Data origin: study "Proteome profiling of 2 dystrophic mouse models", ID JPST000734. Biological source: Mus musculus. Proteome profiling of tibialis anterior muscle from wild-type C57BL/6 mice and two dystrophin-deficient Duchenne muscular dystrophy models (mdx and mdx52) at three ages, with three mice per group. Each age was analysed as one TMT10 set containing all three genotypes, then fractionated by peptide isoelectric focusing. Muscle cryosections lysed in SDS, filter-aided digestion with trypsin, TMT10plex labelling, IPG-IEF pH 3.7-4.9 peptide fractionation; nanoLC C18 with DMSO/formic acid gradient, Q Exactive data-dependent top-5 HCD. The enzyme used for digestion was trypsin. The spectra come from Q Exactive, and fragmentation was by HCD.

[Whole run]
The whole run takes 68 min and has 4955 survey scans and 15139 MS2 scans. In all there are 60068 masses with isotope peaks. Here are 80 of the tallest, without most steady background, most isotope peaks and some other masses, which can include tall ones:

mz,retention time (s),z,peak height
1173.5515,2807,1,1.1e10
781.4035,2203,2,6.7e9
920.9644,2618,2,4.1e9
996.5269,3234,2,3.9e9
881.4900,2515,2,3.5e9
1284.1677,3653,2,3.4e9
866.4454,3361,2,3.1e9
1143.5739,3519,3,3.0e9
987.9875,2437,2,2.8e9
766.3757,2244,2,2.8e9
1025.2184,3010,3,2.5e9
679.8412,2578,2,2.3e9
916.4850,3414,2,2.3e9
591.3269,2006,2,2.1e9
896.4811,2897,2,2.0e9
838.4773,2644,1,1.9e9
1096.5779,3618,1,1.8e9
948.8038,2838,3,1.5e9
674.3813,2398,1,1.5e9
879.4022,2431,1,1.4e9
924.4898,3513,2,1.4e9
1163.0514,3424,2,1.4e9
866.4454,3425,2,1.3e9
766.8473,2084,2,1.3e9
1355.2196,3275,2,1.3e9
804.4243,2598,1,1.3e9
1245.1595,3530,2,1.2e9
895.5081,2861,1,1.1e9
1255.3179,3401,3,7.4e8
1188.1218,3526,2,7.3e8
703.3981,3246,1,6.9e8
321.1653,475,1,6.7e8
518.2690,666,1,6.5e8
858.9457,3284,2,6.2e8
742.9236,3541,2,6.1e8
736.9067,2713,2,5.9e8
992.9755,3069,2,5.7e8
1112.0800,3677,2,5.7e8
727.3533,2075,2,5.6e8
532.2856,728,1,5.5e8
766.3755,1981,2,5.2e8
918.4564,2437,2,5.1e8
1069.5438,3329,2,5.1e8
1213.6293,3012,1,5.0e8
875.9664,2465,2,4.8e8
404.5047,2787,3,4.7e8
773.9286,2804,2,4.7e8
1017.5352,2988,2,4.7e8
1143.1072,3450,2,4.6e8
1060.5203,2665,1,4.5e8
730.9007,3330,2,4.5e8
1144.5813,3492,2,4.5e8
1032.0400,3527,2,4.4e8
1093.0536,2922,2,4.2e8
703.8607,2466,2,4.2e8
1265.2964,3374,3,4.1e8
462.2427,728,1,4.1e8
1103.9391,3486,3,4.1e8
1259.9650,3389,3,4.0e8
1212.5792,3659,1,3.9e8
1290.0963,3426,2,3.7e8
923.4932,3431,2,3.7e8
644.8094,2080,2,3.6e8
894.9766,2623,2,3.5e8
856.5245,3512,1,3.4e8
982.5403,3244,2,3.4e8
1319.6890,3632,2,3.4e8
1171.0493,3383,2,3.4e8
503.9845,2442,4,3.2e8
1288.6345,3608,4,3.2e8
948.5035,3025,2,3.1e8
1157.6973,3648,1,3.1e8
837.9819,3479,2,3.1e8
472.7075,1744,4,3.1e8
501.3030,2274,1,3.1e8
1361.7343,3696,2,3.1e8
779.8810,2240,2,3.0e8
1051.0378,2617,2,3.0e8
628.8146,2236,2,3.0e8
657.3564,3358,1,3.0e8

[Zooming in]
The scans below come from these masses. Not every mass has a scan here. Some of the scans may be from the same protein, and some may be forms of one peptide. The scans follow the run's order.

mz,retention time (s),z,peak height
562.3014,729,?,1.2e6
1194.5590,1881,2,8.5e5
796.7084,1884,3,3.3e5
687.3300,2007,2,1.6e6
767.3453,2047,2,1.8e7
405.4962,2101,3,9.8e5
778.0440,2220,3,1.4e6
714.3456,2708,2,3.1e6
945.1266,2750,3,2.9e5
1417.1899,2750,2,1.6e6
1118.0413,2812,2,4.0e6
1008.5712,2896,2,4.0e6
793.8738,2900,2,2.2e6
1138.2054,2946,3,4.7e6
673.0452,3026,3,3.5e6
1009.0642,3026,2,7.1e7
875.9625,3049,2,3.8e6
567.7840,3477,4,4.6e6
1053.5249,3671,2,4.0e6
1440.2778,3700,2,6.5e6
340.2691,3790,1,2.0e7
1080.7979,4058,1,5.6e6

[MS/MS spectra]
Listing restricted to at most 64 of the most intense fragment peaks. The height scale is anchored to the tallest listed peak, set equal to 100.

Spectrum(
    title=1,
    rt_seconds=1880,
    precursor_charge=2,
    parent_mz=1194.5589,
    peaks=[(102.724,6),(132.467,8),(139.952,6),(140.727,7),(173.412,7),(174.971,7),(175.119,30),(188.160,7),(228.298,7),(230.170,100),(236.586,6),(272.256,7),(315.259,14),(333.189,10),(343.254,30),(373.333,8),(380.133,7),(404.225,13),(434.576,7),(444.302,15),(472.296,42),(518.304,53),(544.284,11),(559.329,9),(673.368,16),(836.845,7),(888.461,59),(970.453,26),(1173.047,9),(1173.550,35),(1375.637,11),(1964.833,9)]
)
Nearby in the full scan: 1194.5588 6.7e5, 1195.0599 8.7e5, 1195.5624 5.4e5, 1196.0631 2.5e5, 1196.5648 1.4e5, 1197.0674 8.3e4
Fragment ions:
175.12: y1
333.19: y3
404.23: y4
343.25: b1
472.30: b2
559.33: b3
673.37: b5
888.46: b7
315.26: a1
444.30: a2
230.17: whole tag
First choice: [TMT6plex]-LESGGTNPTSSDSYSDRASAR with an M+1 precursor (confidence 85%)

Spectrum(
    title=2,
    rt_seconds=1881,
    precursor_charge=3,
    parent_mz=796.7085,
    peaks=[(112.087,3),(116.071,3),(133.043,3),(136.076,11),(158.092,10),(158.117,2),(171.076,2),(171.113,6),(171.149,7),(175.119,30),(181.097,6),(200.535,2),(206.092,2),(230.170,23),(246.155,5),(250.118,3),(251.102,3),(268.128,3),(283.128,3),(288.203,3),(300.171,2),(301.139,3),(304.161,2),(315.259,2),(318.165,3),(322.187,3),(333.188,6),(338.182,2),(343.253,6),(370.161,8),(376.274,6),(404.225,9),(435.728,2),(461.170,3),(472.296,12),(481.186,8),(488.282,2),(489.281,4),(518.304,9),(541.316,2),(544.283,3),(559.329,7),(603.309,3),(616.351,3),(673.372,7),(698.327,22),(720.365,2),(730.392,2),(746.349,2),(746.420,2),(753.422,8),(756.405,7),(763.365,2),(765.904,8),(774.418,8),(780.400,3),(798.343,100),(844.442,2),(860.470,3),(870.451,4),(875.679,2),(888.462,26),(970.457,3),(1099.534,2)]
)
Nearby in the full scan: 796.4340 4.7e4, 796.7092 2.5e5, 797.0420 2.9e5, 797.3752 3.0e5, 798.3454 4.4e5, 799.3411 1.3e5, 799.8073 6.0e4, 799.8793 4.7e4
Fragment ions:
175.12: y1
246.16: y2
333.19: y3
404.23: y4
763.37: y7
343.25: b1
472.30: b2
559.33: b3
616.35: b4
673.37: b5
774.42: b6
888.46: b7
158.09: y1-NH3
544.28: y5-NH3
746.35: y7-NH3
541.32: b3-H2O
756.41: b6-H2O
870.45: b7-H2O
315.26: a1
746.42: a6
860.47: a7
112.09: R-NH3 immonium
136.08: Y immonium
230.17: whole tag
First choice: [TMT6plex]-LESGGTNPTSSDSYSDR[Deamidated]ASAR (confidence 90%)

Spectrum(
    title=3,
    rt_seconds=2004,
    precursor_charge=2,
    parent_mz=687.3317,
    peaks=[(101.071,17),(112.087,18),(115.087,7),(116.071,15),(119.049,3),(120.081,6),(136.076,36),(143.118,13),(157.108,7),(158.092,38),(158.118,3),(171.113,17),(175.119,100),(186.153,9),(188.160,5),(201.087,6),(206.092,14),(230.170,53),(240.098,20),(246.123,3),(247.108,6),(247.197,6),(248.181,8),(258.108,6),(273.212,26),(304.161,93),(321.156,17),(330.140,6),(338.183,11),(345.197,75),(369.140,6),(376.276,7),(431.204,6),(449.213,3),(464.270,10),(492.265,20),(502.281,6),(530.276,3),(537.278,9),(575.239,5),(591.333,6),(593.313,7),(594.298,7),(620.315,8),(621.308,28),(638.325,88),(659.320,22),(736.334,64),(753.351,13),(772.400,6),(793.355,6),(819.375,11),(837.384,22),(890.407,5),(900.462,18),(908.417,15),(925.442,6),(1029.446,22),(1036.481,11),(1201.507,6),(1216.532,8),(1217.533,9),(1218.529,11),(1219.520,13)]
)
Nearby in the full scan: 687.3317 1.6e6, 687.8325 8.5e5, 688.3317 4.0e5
Fragment ions:
175.12: y1
338.18: y2
537.28: y4
638.33: y5
753.35: y6
345.20: b1
492.27: b2
621.31: b3
736.33: b4
837.38: b5
908.42: b6
1036.48: b7
157.11: y1-H2O
158.09: y1-NH3
321.16: y2-NH3
449.21: y3-NH3
620.32: y5-H2O
819.38: b5-H2O
890.41: b6-H2O
464.27: a2
593.31: a3
101.07: Q immonium
112.09: R-NH3 immonium
120.08: F immonium
136.08: Y immonium
230.17: whole tag
First choice: [TMT6plex]-DFEDTAQYR (confidence 99%)

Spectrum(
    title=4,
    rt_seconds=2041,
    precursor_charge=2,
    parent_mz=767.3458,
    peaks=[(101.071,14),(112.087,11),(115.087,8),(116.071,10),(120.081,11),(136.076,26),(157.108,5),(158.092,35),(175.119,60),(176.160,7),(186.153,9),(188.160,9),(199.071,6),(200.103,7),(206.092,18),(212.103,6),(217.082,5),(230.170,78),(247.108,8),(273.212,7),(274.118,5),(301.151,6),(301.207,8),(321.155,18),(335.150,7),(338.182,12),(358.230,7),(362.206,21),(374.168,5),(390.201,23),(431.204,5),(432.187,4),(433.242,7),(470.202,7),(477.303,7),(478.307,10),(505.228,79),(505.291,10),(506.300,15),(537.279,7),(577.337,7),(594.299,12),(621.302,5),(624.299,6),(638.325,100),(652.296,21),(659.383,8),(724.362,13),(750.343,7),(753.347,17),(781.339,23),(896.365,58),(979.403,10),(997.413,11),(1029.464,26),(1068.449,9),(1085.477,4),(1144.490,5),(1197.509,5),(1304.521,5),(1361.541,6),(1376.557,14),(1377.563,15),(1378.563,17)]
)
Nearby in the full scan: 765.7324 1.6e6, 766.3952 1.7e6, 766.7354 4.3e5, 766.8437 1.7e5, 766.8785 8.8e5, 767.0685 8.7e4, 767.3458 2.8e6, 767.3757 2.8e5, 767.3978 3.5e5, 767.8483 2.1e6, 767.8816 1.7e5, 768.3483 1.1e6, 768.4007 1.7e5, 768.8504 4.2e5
Compared with scan 3, this peptide measures about 160.03 Da heavier. Recurring here: that scan's y1, y2, y4, y5 and y6. Moved by the same mass: that scan's b1 to 505.23 (b2 here), b2 to 652.30 (b3 here), b3 to 781.34 (b4 here), b4 to 896.37 (b5 here), b5 to 997.41 (b6 here).
Fragment ions:
175.12: y1
338.18: y2
537.28: y4
638.33: y5
753.35: y6
1029.46: y8
1144.49: y9
390.20: b1
505.23: b2
652.30: b3
781.34: b4
896.37: b5
997.41: b6
1068.45: b7
157.11: y1-H2O
158.09: y1-NH3
321.16: y2-NH3
621.30: y5-NH3
979.40: b6-H2O
362.21: a1
624.30: a3
199.07: internal DT-H2O
200.10: internal AQ
217.08: internal DT
301.15: internal TAQ
101.07: Q immonium
112.09: R-NH3 immonium
120.08: F immonium
136.08: Y immonium
230.17: whole tag
First choice: [TMT6plex]-C[Carbamidomethyl]DFEDTAQYR (confidence 99%)

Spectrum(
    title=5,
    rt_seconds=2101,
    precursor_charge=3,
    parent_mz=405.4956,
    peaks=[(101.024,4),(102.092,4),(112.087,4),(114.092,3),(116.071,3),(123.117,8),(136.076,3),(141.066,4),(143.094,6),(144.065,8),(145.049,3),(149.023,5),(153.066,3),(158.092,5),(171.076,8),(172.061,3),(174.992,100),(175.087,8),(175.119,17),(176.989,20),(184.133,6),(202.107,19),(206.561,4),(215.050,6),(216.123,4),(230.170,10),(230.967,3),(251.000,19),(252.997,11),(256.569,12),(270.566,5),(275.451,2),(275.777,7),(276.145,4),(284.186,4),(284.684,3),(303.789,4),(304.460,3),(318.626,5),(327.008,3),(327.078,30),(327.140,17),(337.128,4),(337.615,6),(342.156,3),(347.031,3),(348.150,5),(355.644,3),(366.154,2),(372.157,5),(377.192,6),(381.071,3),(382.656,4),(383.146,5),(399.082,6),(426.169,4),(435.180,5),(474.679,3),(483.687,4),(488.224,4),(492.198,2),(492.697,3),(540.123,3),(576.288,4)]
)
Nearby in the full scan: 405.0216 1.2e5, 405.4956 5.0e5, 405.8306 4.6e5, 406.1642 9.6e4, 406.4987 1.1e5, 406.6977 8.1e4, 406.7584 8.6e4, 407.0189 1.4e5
Fragment ions: -
First choice: no confident match

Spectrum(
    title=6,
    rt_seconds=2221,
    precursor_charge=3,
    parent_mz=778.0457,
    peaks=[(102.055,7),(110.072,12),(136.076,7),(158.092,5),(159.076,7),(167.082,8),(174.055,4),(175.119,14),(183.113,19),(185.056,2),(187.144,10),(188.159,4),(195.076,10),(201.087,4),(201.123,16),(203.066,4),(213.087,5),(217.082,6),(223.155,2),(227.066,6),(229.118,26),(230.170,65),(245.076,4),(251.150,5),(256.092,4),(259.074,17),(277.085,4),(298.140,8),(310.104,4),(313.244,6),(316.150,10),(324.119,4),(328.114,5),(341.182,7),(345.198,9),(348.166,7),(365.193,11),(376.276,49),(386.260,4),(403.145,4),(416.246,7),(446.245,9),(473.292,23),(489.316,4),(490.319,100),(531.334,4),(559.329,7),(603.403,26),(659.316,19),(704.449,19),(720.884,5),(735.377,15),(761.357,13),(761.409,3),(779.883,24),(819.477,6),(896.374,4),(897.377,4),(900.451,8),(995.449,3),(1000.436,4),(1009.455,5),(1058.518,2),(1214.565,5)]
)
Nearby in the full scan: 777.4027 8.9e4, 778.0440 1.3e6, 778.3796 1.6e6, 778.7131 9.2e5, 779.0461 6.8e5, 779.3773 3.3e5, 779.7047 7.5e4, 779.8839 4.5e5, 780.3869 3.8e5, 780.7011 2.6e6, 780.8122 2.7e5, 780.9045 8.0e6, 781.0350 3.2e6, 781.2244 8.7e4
Fragment ions:
376.28: y1
490.32: y2
603.40: y3
704.45: y4
819.48: y5
229.12: b2
316.15: b3
896.37: b8
1009.46: b9
473.29: y2-NH3
298.14: b3-H2O
201.12: a2
159.08: internal SA
185.06: internal DS-H2O
201.09: internal AE
203.07: internal DS
217.08: internal DT
223.16: internal HL-CO
227.07: internal ED-H2O
245.08: internal ED
251.15: internal HL
259.07: internal EM[Oxidation]-H2O
277.09: internal EM[Oxidation]
403.15: internal DSAE
102.06: E immonium
110.07: H immonium
230.17: whole tag
897.38: b8 isotope
First choice: LDSAEDQHLVEM[Oxidation]EDTLNK[TMT6plex] (confidence 99%)

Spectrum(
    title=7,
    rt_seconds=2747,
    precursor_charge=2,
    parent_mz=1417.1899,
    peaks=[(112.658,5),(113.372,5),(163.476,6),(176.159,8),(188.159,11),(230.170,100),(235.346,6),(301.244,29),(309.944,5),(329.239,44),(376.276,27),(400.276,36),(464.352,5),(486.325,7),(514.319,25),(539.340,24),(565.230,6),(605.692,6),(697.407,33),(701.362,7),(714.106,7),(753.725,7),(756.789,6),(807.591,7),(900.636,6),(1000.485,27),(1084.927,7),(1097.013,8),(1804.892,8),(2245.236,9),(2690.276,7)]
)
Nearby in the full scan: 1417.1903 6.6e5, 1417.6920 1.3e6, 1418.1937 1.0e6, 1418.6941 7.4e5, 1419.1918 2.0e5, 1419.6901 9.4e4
Fragment ions:
376.28: y1
539.34: y2
697.41: y4
329.24: b1
400.28: b2
514.32: b3
1804.89: b15
301.24: a1
486.33: a3
230.17: whole tag
First choice: [TMT6plex]-VANPSGNLTDTYVQDC[Carbamidomethyl]GDGTYK[TMT6plex] (confidence 90%)

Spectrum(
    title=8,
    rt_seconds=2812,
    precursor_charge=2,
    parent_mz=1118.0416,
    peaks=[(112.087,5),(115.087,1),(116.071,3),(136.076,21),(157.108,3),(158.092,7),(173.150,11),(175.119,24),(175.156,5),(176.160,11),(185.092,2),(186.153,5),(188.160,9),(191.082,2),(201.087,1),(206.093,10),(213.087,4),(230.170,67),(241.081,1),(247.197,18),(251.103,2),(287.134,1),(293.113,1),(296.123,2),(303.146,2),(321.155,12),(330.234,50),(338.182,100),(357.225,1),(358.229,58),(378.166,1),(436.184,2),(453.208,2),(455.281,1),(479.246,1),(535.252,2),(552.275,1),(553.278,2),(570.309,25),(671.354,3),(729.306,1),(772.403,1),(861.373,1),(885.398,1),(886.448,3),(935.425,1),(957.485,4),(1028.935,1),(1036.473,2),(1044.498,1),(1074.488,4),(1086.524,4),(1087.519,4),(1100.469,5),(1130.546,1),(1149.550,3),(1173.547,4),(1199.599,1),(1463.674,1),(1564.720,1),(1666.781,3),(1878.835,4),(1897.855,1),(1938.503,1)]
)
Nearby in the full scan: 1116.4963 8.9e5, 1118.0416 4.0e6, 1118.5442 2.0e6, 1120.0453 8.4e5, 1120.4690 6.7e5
Fragment ions:
175.12: y1
338.18: y2
453.21: y3
552.28: y4
935.43: y7
1036.47: y8
1149.55: y9
1463.67: y13
1564.72: y14
358.23: b1
455.28: b2
570.31: b3
671.35: b4
772.40: b5
886.45: b7
957.49: b8
1086.52: b9
1199.60: b10
157.11: y1-H2O
158.09: y1-NH3
321.16: y2-NH3
436.18: y3-NH3
535.25: y4-NH3
861.37: y6-NH3
553.28: b3-NH3
1666.78: b14-NH3
330.23: a1
185.09: internal PD-CO
201.09: internal AE
213.09: internal PD
287.13: internal TGGA
378.17: internal YVN[Deamidated]
112.09: R-NH3 immonium
136.08: Y immonium
230.17: whole tag
1087.52: b9 isotope
First choice: [TMT6plex]-QPDTTGGAEITGYYVN[Deamidated]YR (confidence 99%)

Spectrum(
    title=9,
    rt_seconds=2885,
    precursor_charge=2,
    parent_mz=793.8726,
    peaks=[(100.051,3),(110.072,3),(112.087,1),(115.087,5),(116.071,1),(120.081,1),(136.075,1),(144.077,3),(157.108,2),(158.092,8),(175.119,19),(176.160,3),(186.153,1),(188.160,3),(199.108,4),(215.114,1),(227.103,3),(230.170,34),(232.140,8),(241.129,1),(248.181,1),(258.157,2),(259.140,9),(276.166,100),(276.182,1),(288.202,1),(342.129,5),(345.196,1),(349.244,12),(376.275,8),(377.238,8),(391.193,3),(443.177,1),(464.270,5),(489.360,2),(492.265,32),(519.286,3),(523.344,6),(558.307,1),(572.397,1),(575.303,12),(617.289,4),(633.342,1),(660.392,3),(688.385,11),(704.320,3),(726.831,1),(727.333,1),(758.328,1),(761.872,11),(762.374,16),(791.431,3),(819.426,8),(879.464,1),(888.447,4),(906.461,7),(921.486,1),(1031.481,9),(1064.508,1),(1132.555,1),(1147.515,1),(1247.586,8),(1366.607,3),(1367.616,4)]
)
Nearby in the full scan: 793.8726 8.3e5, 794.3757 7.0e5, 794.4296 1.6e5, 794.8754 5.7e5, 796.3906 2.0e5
Fragment ions:
175.12: y1
276.17: y2
391.19: y3
617.29: y5
704.32: y6
377.24: b1
492.27: b2
157.11: y1-H2O
158.09: y1-NH3
258.16: y2-H2O
259.14: y2-NH3
1031.48: y9-CH4SO
575.30: b3-CH4SO
688.39: b4-CH4SO
819.43: b5-CH4SO
906.46: b6-CH4SO
1132.56: b8-CH4SO
1247.59: b9-CH4SO
349.24: a1
464.27: a2
761.87: p-CH4SO++
199.11: internal PE-CO
227.10: internal PE
342.13: internal PED
443.18: internal PEDT
112.09: R-NH3 immonium
120.08: F immonium
230.17: whole tag
762.37: p-CH4SO++ isotope
First choice: [TMT6plex]-FDM[Oxidation]LMSPEDTR (confidence 55%) or [TMT6plex]-FDMLM[Oxidation]SPEDTR (confidence 40%)
These differ only in where the modification sits.

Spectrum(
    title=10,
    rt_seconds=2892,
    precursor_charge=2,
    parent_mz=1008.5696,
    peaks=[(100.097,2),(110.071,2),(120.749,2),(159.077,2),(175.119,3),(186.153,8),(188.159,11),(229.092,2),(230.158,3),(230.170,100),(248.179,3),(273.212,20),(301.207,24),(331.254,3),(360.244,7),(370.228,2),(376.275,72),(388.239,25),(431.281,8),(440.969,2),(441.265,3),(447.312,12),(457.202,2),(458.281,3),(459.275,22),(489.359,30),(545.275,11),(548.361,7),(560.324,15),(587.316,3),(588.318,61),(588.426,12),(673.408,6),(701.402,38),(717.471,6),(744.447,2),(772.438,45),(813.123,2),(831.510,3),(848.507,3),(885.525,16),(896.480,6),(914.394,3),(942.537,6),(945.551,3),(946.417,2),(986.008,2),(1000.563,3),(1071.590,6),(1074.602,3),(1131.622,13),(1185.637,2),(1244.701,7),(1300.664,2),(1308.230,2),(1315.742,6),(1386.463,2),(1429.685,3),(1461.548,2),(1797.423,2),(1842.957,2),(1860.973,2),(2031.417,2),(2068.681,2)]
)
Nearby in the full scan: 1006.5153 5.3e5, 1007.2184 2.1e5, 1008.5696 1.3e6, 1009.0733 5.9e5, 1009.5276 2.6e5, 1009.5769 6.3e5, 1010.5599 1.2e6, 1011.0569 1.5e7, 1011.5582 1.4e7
Fragment ions:
376.28: y1
489.36: y2
588.43: y3
717.47: y4
831.51: y5
945.55: y6
1074.60: y7
1131.62: y8
1244.70: y9
1315.74: y10
301.21: b1
388.24: b2
459.28: b3
588.32: b4
701.40: b5
772.44: b6
885.53: b7
942.54: b8
1071.59: b9
1185.64: b10
370.23: b2-H2O
441.27: b3-H2O
273.21: a1
360.24: a2
431.28: a3
560.32: a4
673.41: a5
744.45: a6
159.08: internal SA
229.09: internal NN
457.20: internal NNEV
230.17: whole tag
First choice: [TMT6plex]-ASAELALGENNEVLK[TMT6plex] (confidence 99%)

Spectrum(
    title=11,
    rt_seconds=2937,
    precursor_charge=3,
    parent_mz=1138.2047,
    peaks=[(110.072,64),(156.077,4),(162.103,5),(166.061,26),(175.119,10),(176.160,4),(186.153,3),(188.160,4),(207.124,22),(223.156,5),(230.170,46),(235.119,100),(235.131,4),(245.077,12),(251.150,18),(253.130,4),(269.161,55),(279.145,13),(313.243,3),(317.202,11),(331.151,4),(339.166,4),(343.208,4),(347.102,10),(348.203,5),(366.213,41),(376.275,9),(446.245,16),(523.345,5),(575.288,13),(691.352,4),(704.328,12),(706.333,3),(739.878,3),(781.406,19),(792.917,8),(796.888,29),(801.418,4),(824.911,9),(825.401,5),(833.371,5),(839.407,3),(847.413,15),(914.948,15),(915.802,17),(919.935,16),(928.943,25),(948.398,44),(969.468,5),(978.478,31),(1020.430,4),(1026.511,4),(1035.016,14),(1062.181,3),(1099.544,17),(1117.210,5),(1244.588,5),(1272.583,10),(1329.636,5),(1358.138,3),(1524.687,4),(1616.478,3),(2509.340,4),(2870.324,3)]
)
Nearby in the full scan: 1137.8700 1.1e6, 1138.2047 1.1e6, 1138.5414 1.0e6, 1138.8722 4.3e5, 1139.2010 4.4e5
Fragment ions:
269.16: y2
366.21: y3
317.20: b1
446.25: b2
575.29: b3
704.33: b4
833.37: b5
948.40: b6
796.89: b10++
847.41: b11++
928.94: b12++
978.48: b13++
1035.02: b14++
1099.54: b15++
1272.58: b18++
251.15: y2-H2O
348.20: y3-H2O
691.35: y7-CH4SO
919.94: b12-H2O++
969.47: b13-H2O++
1026.51: b14-NH3++
207.12: internal PH-CO
235.12: internal PH
245.08: internal ED
347.10: internal C[Carbamidomethyl]EG
110.07: H immonium
230.17: whole tag
First choice: [TMT6plex]-SEEEEDATK[TMT6plex]DTYVIEC[Carbamidomethyl]EGIGM[Oxidation]ANPHL with an M+1 precursor (confidence 98%)

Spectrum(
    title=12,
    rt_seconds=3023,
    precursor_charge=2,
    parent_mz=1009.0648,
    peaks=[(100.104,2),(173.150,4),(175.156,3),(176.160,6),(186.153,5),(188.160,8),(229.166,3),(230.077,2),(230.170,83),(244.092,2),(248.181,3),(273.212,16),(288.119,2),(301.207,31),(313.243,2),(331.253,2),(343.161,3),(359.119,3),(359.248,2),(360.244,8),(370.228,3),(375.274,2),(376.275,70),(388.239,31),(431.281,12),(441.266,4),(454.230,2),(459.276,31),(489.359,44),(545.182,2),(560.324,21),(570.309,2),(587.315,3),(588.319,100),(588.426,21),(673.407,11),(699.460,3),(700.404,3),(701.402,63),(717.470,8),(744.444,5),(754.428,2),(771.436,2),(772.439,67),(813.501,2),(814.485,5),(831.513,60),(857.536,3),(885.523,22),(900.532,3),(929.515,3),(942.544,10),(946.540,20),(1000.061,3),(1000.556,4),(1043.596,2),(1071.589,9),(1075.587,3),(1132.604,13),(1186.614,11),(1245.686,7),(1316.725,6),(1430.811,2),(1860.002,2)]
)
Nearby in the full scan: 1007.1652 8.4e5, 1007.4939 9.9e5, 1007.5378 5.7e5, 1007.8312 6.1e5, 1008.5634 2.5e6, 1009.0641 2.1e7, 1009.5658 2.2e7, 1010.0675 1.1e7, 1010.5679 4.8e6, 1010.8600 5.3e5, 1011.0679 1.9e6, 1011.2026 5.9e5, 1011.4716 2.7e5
Compared with scan 10, the neutral mass is about 0.99 Da heavier. Shared peaks include scan 10's b7, b8, b9, y1, y2, y3, y4 and y5. Moved by the same mass: scan 10's b10 to 1186.61, y6 to 946.54, y7 to 1075.59, y8 to 1132.60, y9 to 1245.69.
Fragment ions:
376.28: y1
489.36: y2
588.43: y3
717.47: y4
831.51: y5
946.54: y6
1075.59: y7
1132.60: y8
1245.69: y9
1316.73: y10
301.21: b1
388.24: b2
459.28: b3
588.32: b4
701.40: b5
772.44: b6
885.52: b7
942.54: b8
1071.59: b9
1186.61: b10
359.25: y1-NH3
699.46: y4-H2O
813.50: y5-H2O
814.49: y5-NH3
929.52: y6-NH3
370.23: b2-H2O
441.27: b3-H2O
570.31: b4-H2O
754.43: b6-H2O
273.21: a1
360.24: a2
431.28: a3
560.32: a4
673.41: a5
744.44: a6
1043.60: a9
1000.06: p-H2O++
1000.56: p-NH3++
230.08: internal N[Deamidated]N
244.09: internal NE
288.12: internal SAE
343.16: internal NEV
359.12: internal EN[Deamidated]N
230.17: whole tag
First choice: [TMT6plex]-ASAELALGEN[Deamidated]NEVLK[TMT6plex] (confidence 99%)

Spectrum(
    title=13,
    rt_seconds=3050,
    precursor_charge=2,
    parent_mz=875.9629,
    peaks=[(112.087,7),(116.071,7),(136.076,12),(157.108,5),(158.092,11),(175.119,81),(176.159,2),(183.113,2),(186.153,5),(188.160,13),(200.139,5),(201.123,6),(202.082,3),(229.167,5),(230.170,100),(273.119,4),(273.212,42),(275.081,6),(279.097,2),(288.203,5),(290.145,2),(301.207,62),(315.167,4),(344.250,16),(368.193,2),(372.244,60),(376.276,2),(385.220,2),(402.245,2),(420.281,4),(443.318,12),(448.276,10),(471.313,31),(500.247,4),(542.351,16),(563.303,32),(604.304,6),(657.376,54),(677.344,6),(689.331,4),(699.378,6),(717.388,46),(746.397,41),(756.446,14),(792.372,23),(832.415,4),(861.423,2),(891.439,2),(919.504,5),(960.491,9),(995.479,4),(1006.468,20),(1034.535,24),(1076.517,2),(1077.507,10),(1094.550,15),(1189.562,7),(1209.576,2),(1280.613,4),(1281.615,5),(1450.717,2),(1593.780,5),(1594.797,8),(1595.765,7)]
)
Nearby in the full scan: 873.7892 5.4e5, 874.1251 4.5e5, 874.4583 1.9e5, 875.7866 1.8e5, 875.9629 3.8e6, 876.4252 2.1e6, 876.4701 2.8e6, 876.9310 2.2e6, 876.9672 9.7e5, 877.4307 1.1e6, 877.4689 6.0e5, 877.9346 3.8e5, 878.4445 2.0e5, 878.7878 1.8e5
Fragment ions:
175.12: y1
290.15: y2
604.30: y5
717.39: y6
832.42: y7
995.48: y8
1094.55: y9
1209.58: y10
1280.61: y11
1450.72: y13
301.21: b1
372.24: b2
471.31: b3
542.35: b4
657.38: b5
756.45: b6
919.50: b7
1034.54: b8
157.11: y1-H2O
158.09: y1-NH3
273.12: y2-NH3
385.22: y3-H2O
500.25: y4-NH3
699.38: y6-H2O
273.21: a1
344.25: a2
443.32: a3
183.11: internal IS-H2O
201.12: internal IS
202.08: internal SN
279.10: internal YD
315.17: internal ISN
112.09: R-NH3 immonium
136.08: Y immonium
230.17: whole tag
1281.62: y11 isotope
First choice: [TMT6plex]-AAVADVYDISNIDR (confidence 99%)

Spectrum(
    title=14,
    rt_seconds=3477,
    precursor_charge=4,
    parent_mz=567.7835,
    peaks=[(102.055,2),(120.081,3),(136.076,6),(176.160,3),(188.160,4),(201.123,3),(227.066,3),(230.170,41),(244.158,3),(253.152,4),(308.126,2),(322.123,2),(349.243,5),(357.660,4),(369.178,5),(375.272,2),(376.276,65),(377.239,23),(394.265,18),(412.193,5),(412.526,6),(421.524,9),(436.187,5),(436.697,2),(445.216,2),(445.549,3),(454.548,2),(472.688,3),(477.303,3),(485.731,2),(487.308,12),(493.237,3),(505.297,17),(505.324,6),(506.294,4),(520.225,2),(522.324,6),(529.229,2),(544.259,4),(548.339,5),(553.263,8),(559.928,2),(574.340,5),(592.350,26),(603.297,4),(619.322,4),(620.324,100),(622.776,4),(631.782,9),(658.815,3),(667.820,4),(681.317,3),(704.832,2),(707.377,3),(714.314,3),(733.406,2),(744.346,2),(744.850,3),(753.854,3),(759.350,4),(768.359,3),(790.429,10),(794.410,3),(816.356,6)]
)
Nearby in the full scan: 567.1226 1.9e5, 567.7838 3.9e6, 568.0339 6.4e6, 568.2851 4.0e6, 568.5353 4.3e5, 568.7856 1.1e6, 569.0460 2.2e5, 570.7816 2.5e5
Fragment ions:
376.28: y1
505.32: y2
592.35: y3
707.38: y4
794.41: y5
768.36: y12++
377.24: b1
505.30: b2
620.32: b3
733.41: b4
790.43: b5
487.31: y2-H2O
244.16: y2-H2O++
574.34: y3-H2O
759.35: y12-H2O++
603.30: b3-NH3
349.24: a1
477.30: a2
201.12: internal LS
102.06: E immonium
120.08: F immonium
136.08: Y immonium
230.17: whole tag
First choice: [TMT6plex]-FQDLGAAYEVLSDSEK[TMT6plex] and a calcium ion in place of two protons (+37.947 Da), position not fixed by the fragments (confidence 90%)

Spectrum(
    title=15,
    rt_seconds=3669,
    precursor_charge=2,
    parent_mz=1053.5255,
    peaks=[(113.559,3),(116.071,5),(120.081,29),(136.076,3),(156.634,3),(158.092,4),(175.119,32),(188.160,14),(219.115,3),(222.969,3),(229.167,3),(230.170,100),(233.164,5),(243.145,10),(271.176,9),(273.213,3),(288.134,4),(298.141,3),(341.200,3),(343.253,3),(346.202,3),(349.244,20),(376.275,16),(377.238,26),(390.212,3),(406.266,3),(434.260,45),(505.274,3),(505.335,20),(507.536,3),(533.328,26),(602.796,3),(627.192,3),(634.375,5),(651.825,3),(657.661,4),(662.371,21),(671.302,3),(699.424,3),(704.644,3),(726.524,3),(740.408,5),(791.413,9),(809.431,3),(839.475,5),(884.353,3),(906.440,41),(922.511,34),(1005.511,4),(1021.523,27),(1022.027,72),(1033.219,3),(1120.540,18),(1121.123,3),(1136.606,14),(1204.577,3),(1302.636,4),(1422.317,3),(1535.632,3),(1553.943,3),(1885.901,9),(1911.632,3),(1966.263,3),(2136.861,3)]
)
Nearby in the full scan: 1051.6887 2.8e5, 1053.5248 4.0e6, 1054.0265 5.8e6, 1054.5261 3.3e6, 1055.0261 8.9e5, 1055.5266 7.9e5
Fragment ions:
175.12: y1
740.41: y6
839.48: y7
377.24: b1
434.26: b2
533.33: b3
662.37: b4
791.41: b5
906.44: b6
1005.51: b7
1120.54: b8
158.09: y1-NH3
271.18: y2-NH3
505.27: y4-NH3
922.51: y8-CH4SO
1136.61: y10-CH4SO
1302.64: b10-CH4SO
349.24: a1
406.27: a2
505.34: a3
634.38: a4
1021.52: p-CH4SO++
219.12: internal FA
120.08: F immonium
230.17: whole tag
First choice: [TMT6plex]-FGVEQ[Deamidated]DVDM[Oxidation]VFASFIR (confidence 99%)

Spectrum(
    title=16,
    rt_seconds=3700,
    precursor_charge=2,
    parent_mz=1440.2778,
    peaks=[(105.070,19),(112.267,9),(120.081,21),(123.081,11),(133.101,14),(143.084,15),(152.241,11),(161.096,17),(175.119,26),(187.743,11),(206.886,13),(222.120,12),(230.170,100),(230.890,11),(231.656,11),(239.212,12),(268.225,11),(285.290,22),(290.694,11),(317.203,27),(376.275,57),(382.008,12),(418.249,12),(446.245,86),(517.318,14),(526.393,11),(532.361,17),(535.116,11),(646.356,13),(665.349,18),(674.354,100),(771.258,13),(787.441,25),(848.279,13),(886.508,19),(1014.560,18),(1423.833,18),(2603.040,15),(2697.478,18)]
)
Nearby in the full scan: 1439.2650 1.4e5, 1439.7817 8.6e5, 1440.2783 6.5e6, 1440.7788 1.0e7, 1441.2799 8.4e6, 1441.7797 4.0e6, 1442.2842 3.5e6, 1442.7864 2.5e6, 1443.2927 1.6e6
Fragment ions:
376.28: y1
665.35: y3
317.20: b1
446.25: b2
674.35: b4
787.44: b5
886.51: b6
1014.56: b7
418.25: a2
517.32: a3
646.36: a4
230.17: whole tag
First choice: [TMT6plex]-SEVELVQIVIDGVNYLVDC[Carbamidomethyl]EK[TMT6plex] (confidence 90%)

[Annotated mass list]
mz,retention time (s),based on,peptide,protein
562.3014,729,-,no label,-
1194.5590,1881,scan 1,[TMT6plex]-LESGGTNPTSSDSYSDRASAR with an M+1 precursor,Ppp1r12b
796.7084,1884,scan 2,[TMT6plex]-LESGGTNPTSSDSYSDR[Deamidated]ASAR,Ppp1r12b
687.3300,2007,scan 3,[TMT6plex]-DFEDTAQYR,Myom1
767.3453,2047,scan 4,[TMT6plex]-C[Carbamidomethyl]DFEDTAQYR,Myom1
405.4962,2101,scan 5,no label,-
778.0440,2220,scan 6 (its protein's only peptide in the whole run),LDSAEDQHLVEM[Oxidation]EDTLNK[TMT6plex],Clip1 (rests on one peptide)
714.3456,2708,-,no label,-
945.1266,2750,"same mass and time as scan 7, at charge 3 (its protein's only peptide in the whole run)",[TMT6plex]-VANPSGNLTDTYVQDC[Carbamidomethyl]GDGTYK[TMT6plex],Flna (rests on one peptide)
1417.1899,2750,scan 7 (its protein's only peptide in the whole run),[TMT6plex]-VANPSGNLTDTYVQDC[Carbamidomethyl]GDGTYK[TMT6plex],Flna (rests on one peptide)
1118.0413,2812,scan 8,[TMT6plex]-QPDTTGGAEITGYYVN[Deamidated]YR,Myom1
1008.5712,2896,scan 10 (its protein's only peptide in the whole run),[TMT6plex]-ASAELALGENNEVLK[TMT6plex],Got2 (rests on one peptide)
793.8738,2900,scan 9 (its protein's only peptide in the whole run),[TMT6plex]-FDM[Oxidation]LMSPEDTR (site uncertain),Lrrc20 (rests on one peptide)
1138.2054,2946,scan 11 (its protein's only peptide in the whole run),[TMT6plex]-SEEEEDATK[TMT6plex]DTYVIEC[Carbamidomethyl]EGIGM[Oxidation]ANPHL with an M+1 precursor,RtcA (rests on one peptide)
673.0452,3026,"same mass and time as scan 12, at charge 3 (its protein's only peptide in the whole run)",[TMT6plex]-ASAELALGEN[Deamidated]NEVLK[TMT6plex],Got2 (rests on one peptide)
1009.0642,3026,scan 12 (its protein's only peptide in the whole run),[TMT6plex]-ASAELALGEN[Deamidated]NEVLK[TMT6plex],Got2 (rests on one peptide)
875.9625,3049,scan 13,[TMT6plex]-AAVADVYDISNIDR,Ckmt2
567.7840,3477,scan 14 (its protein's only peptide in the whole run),[TMT6plex]-FQDLGAAYEVLSDSEK[TMT6plex] with a calcium ion in place of two protons (+37.947 Da); the site is not settled,Dnajb11 (rests on one peptide)
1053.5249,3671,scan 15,[TMT6plex]-FGVEQ[Deamidated]DVDM[Oxidation]VFASFIR,Pkm
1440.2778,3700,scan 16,[TMT6plex]-SEVELVQIVIDGVNYLVDC[Carbamidomethyl]EK[TMT6plex],Ckmt2
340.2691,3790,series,"likely a PEG-type polymer or detergent, in a series with steps of C2H4O",-
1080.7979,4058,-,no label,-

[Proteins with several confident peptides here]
- Scans 3, 4 and 8: 3 peptides of Myomesin-1 (Myom1, Q62234). These scans cover residues 323-332 and 938-955 of its 1667 residues.
- Scans 13 and 16: 2 peptides of Creatine kinase S-type, mitochondrial (Ckmt2, Q6P8J7). These scans cover residues 362-375 and 379-399 of its 419 residues.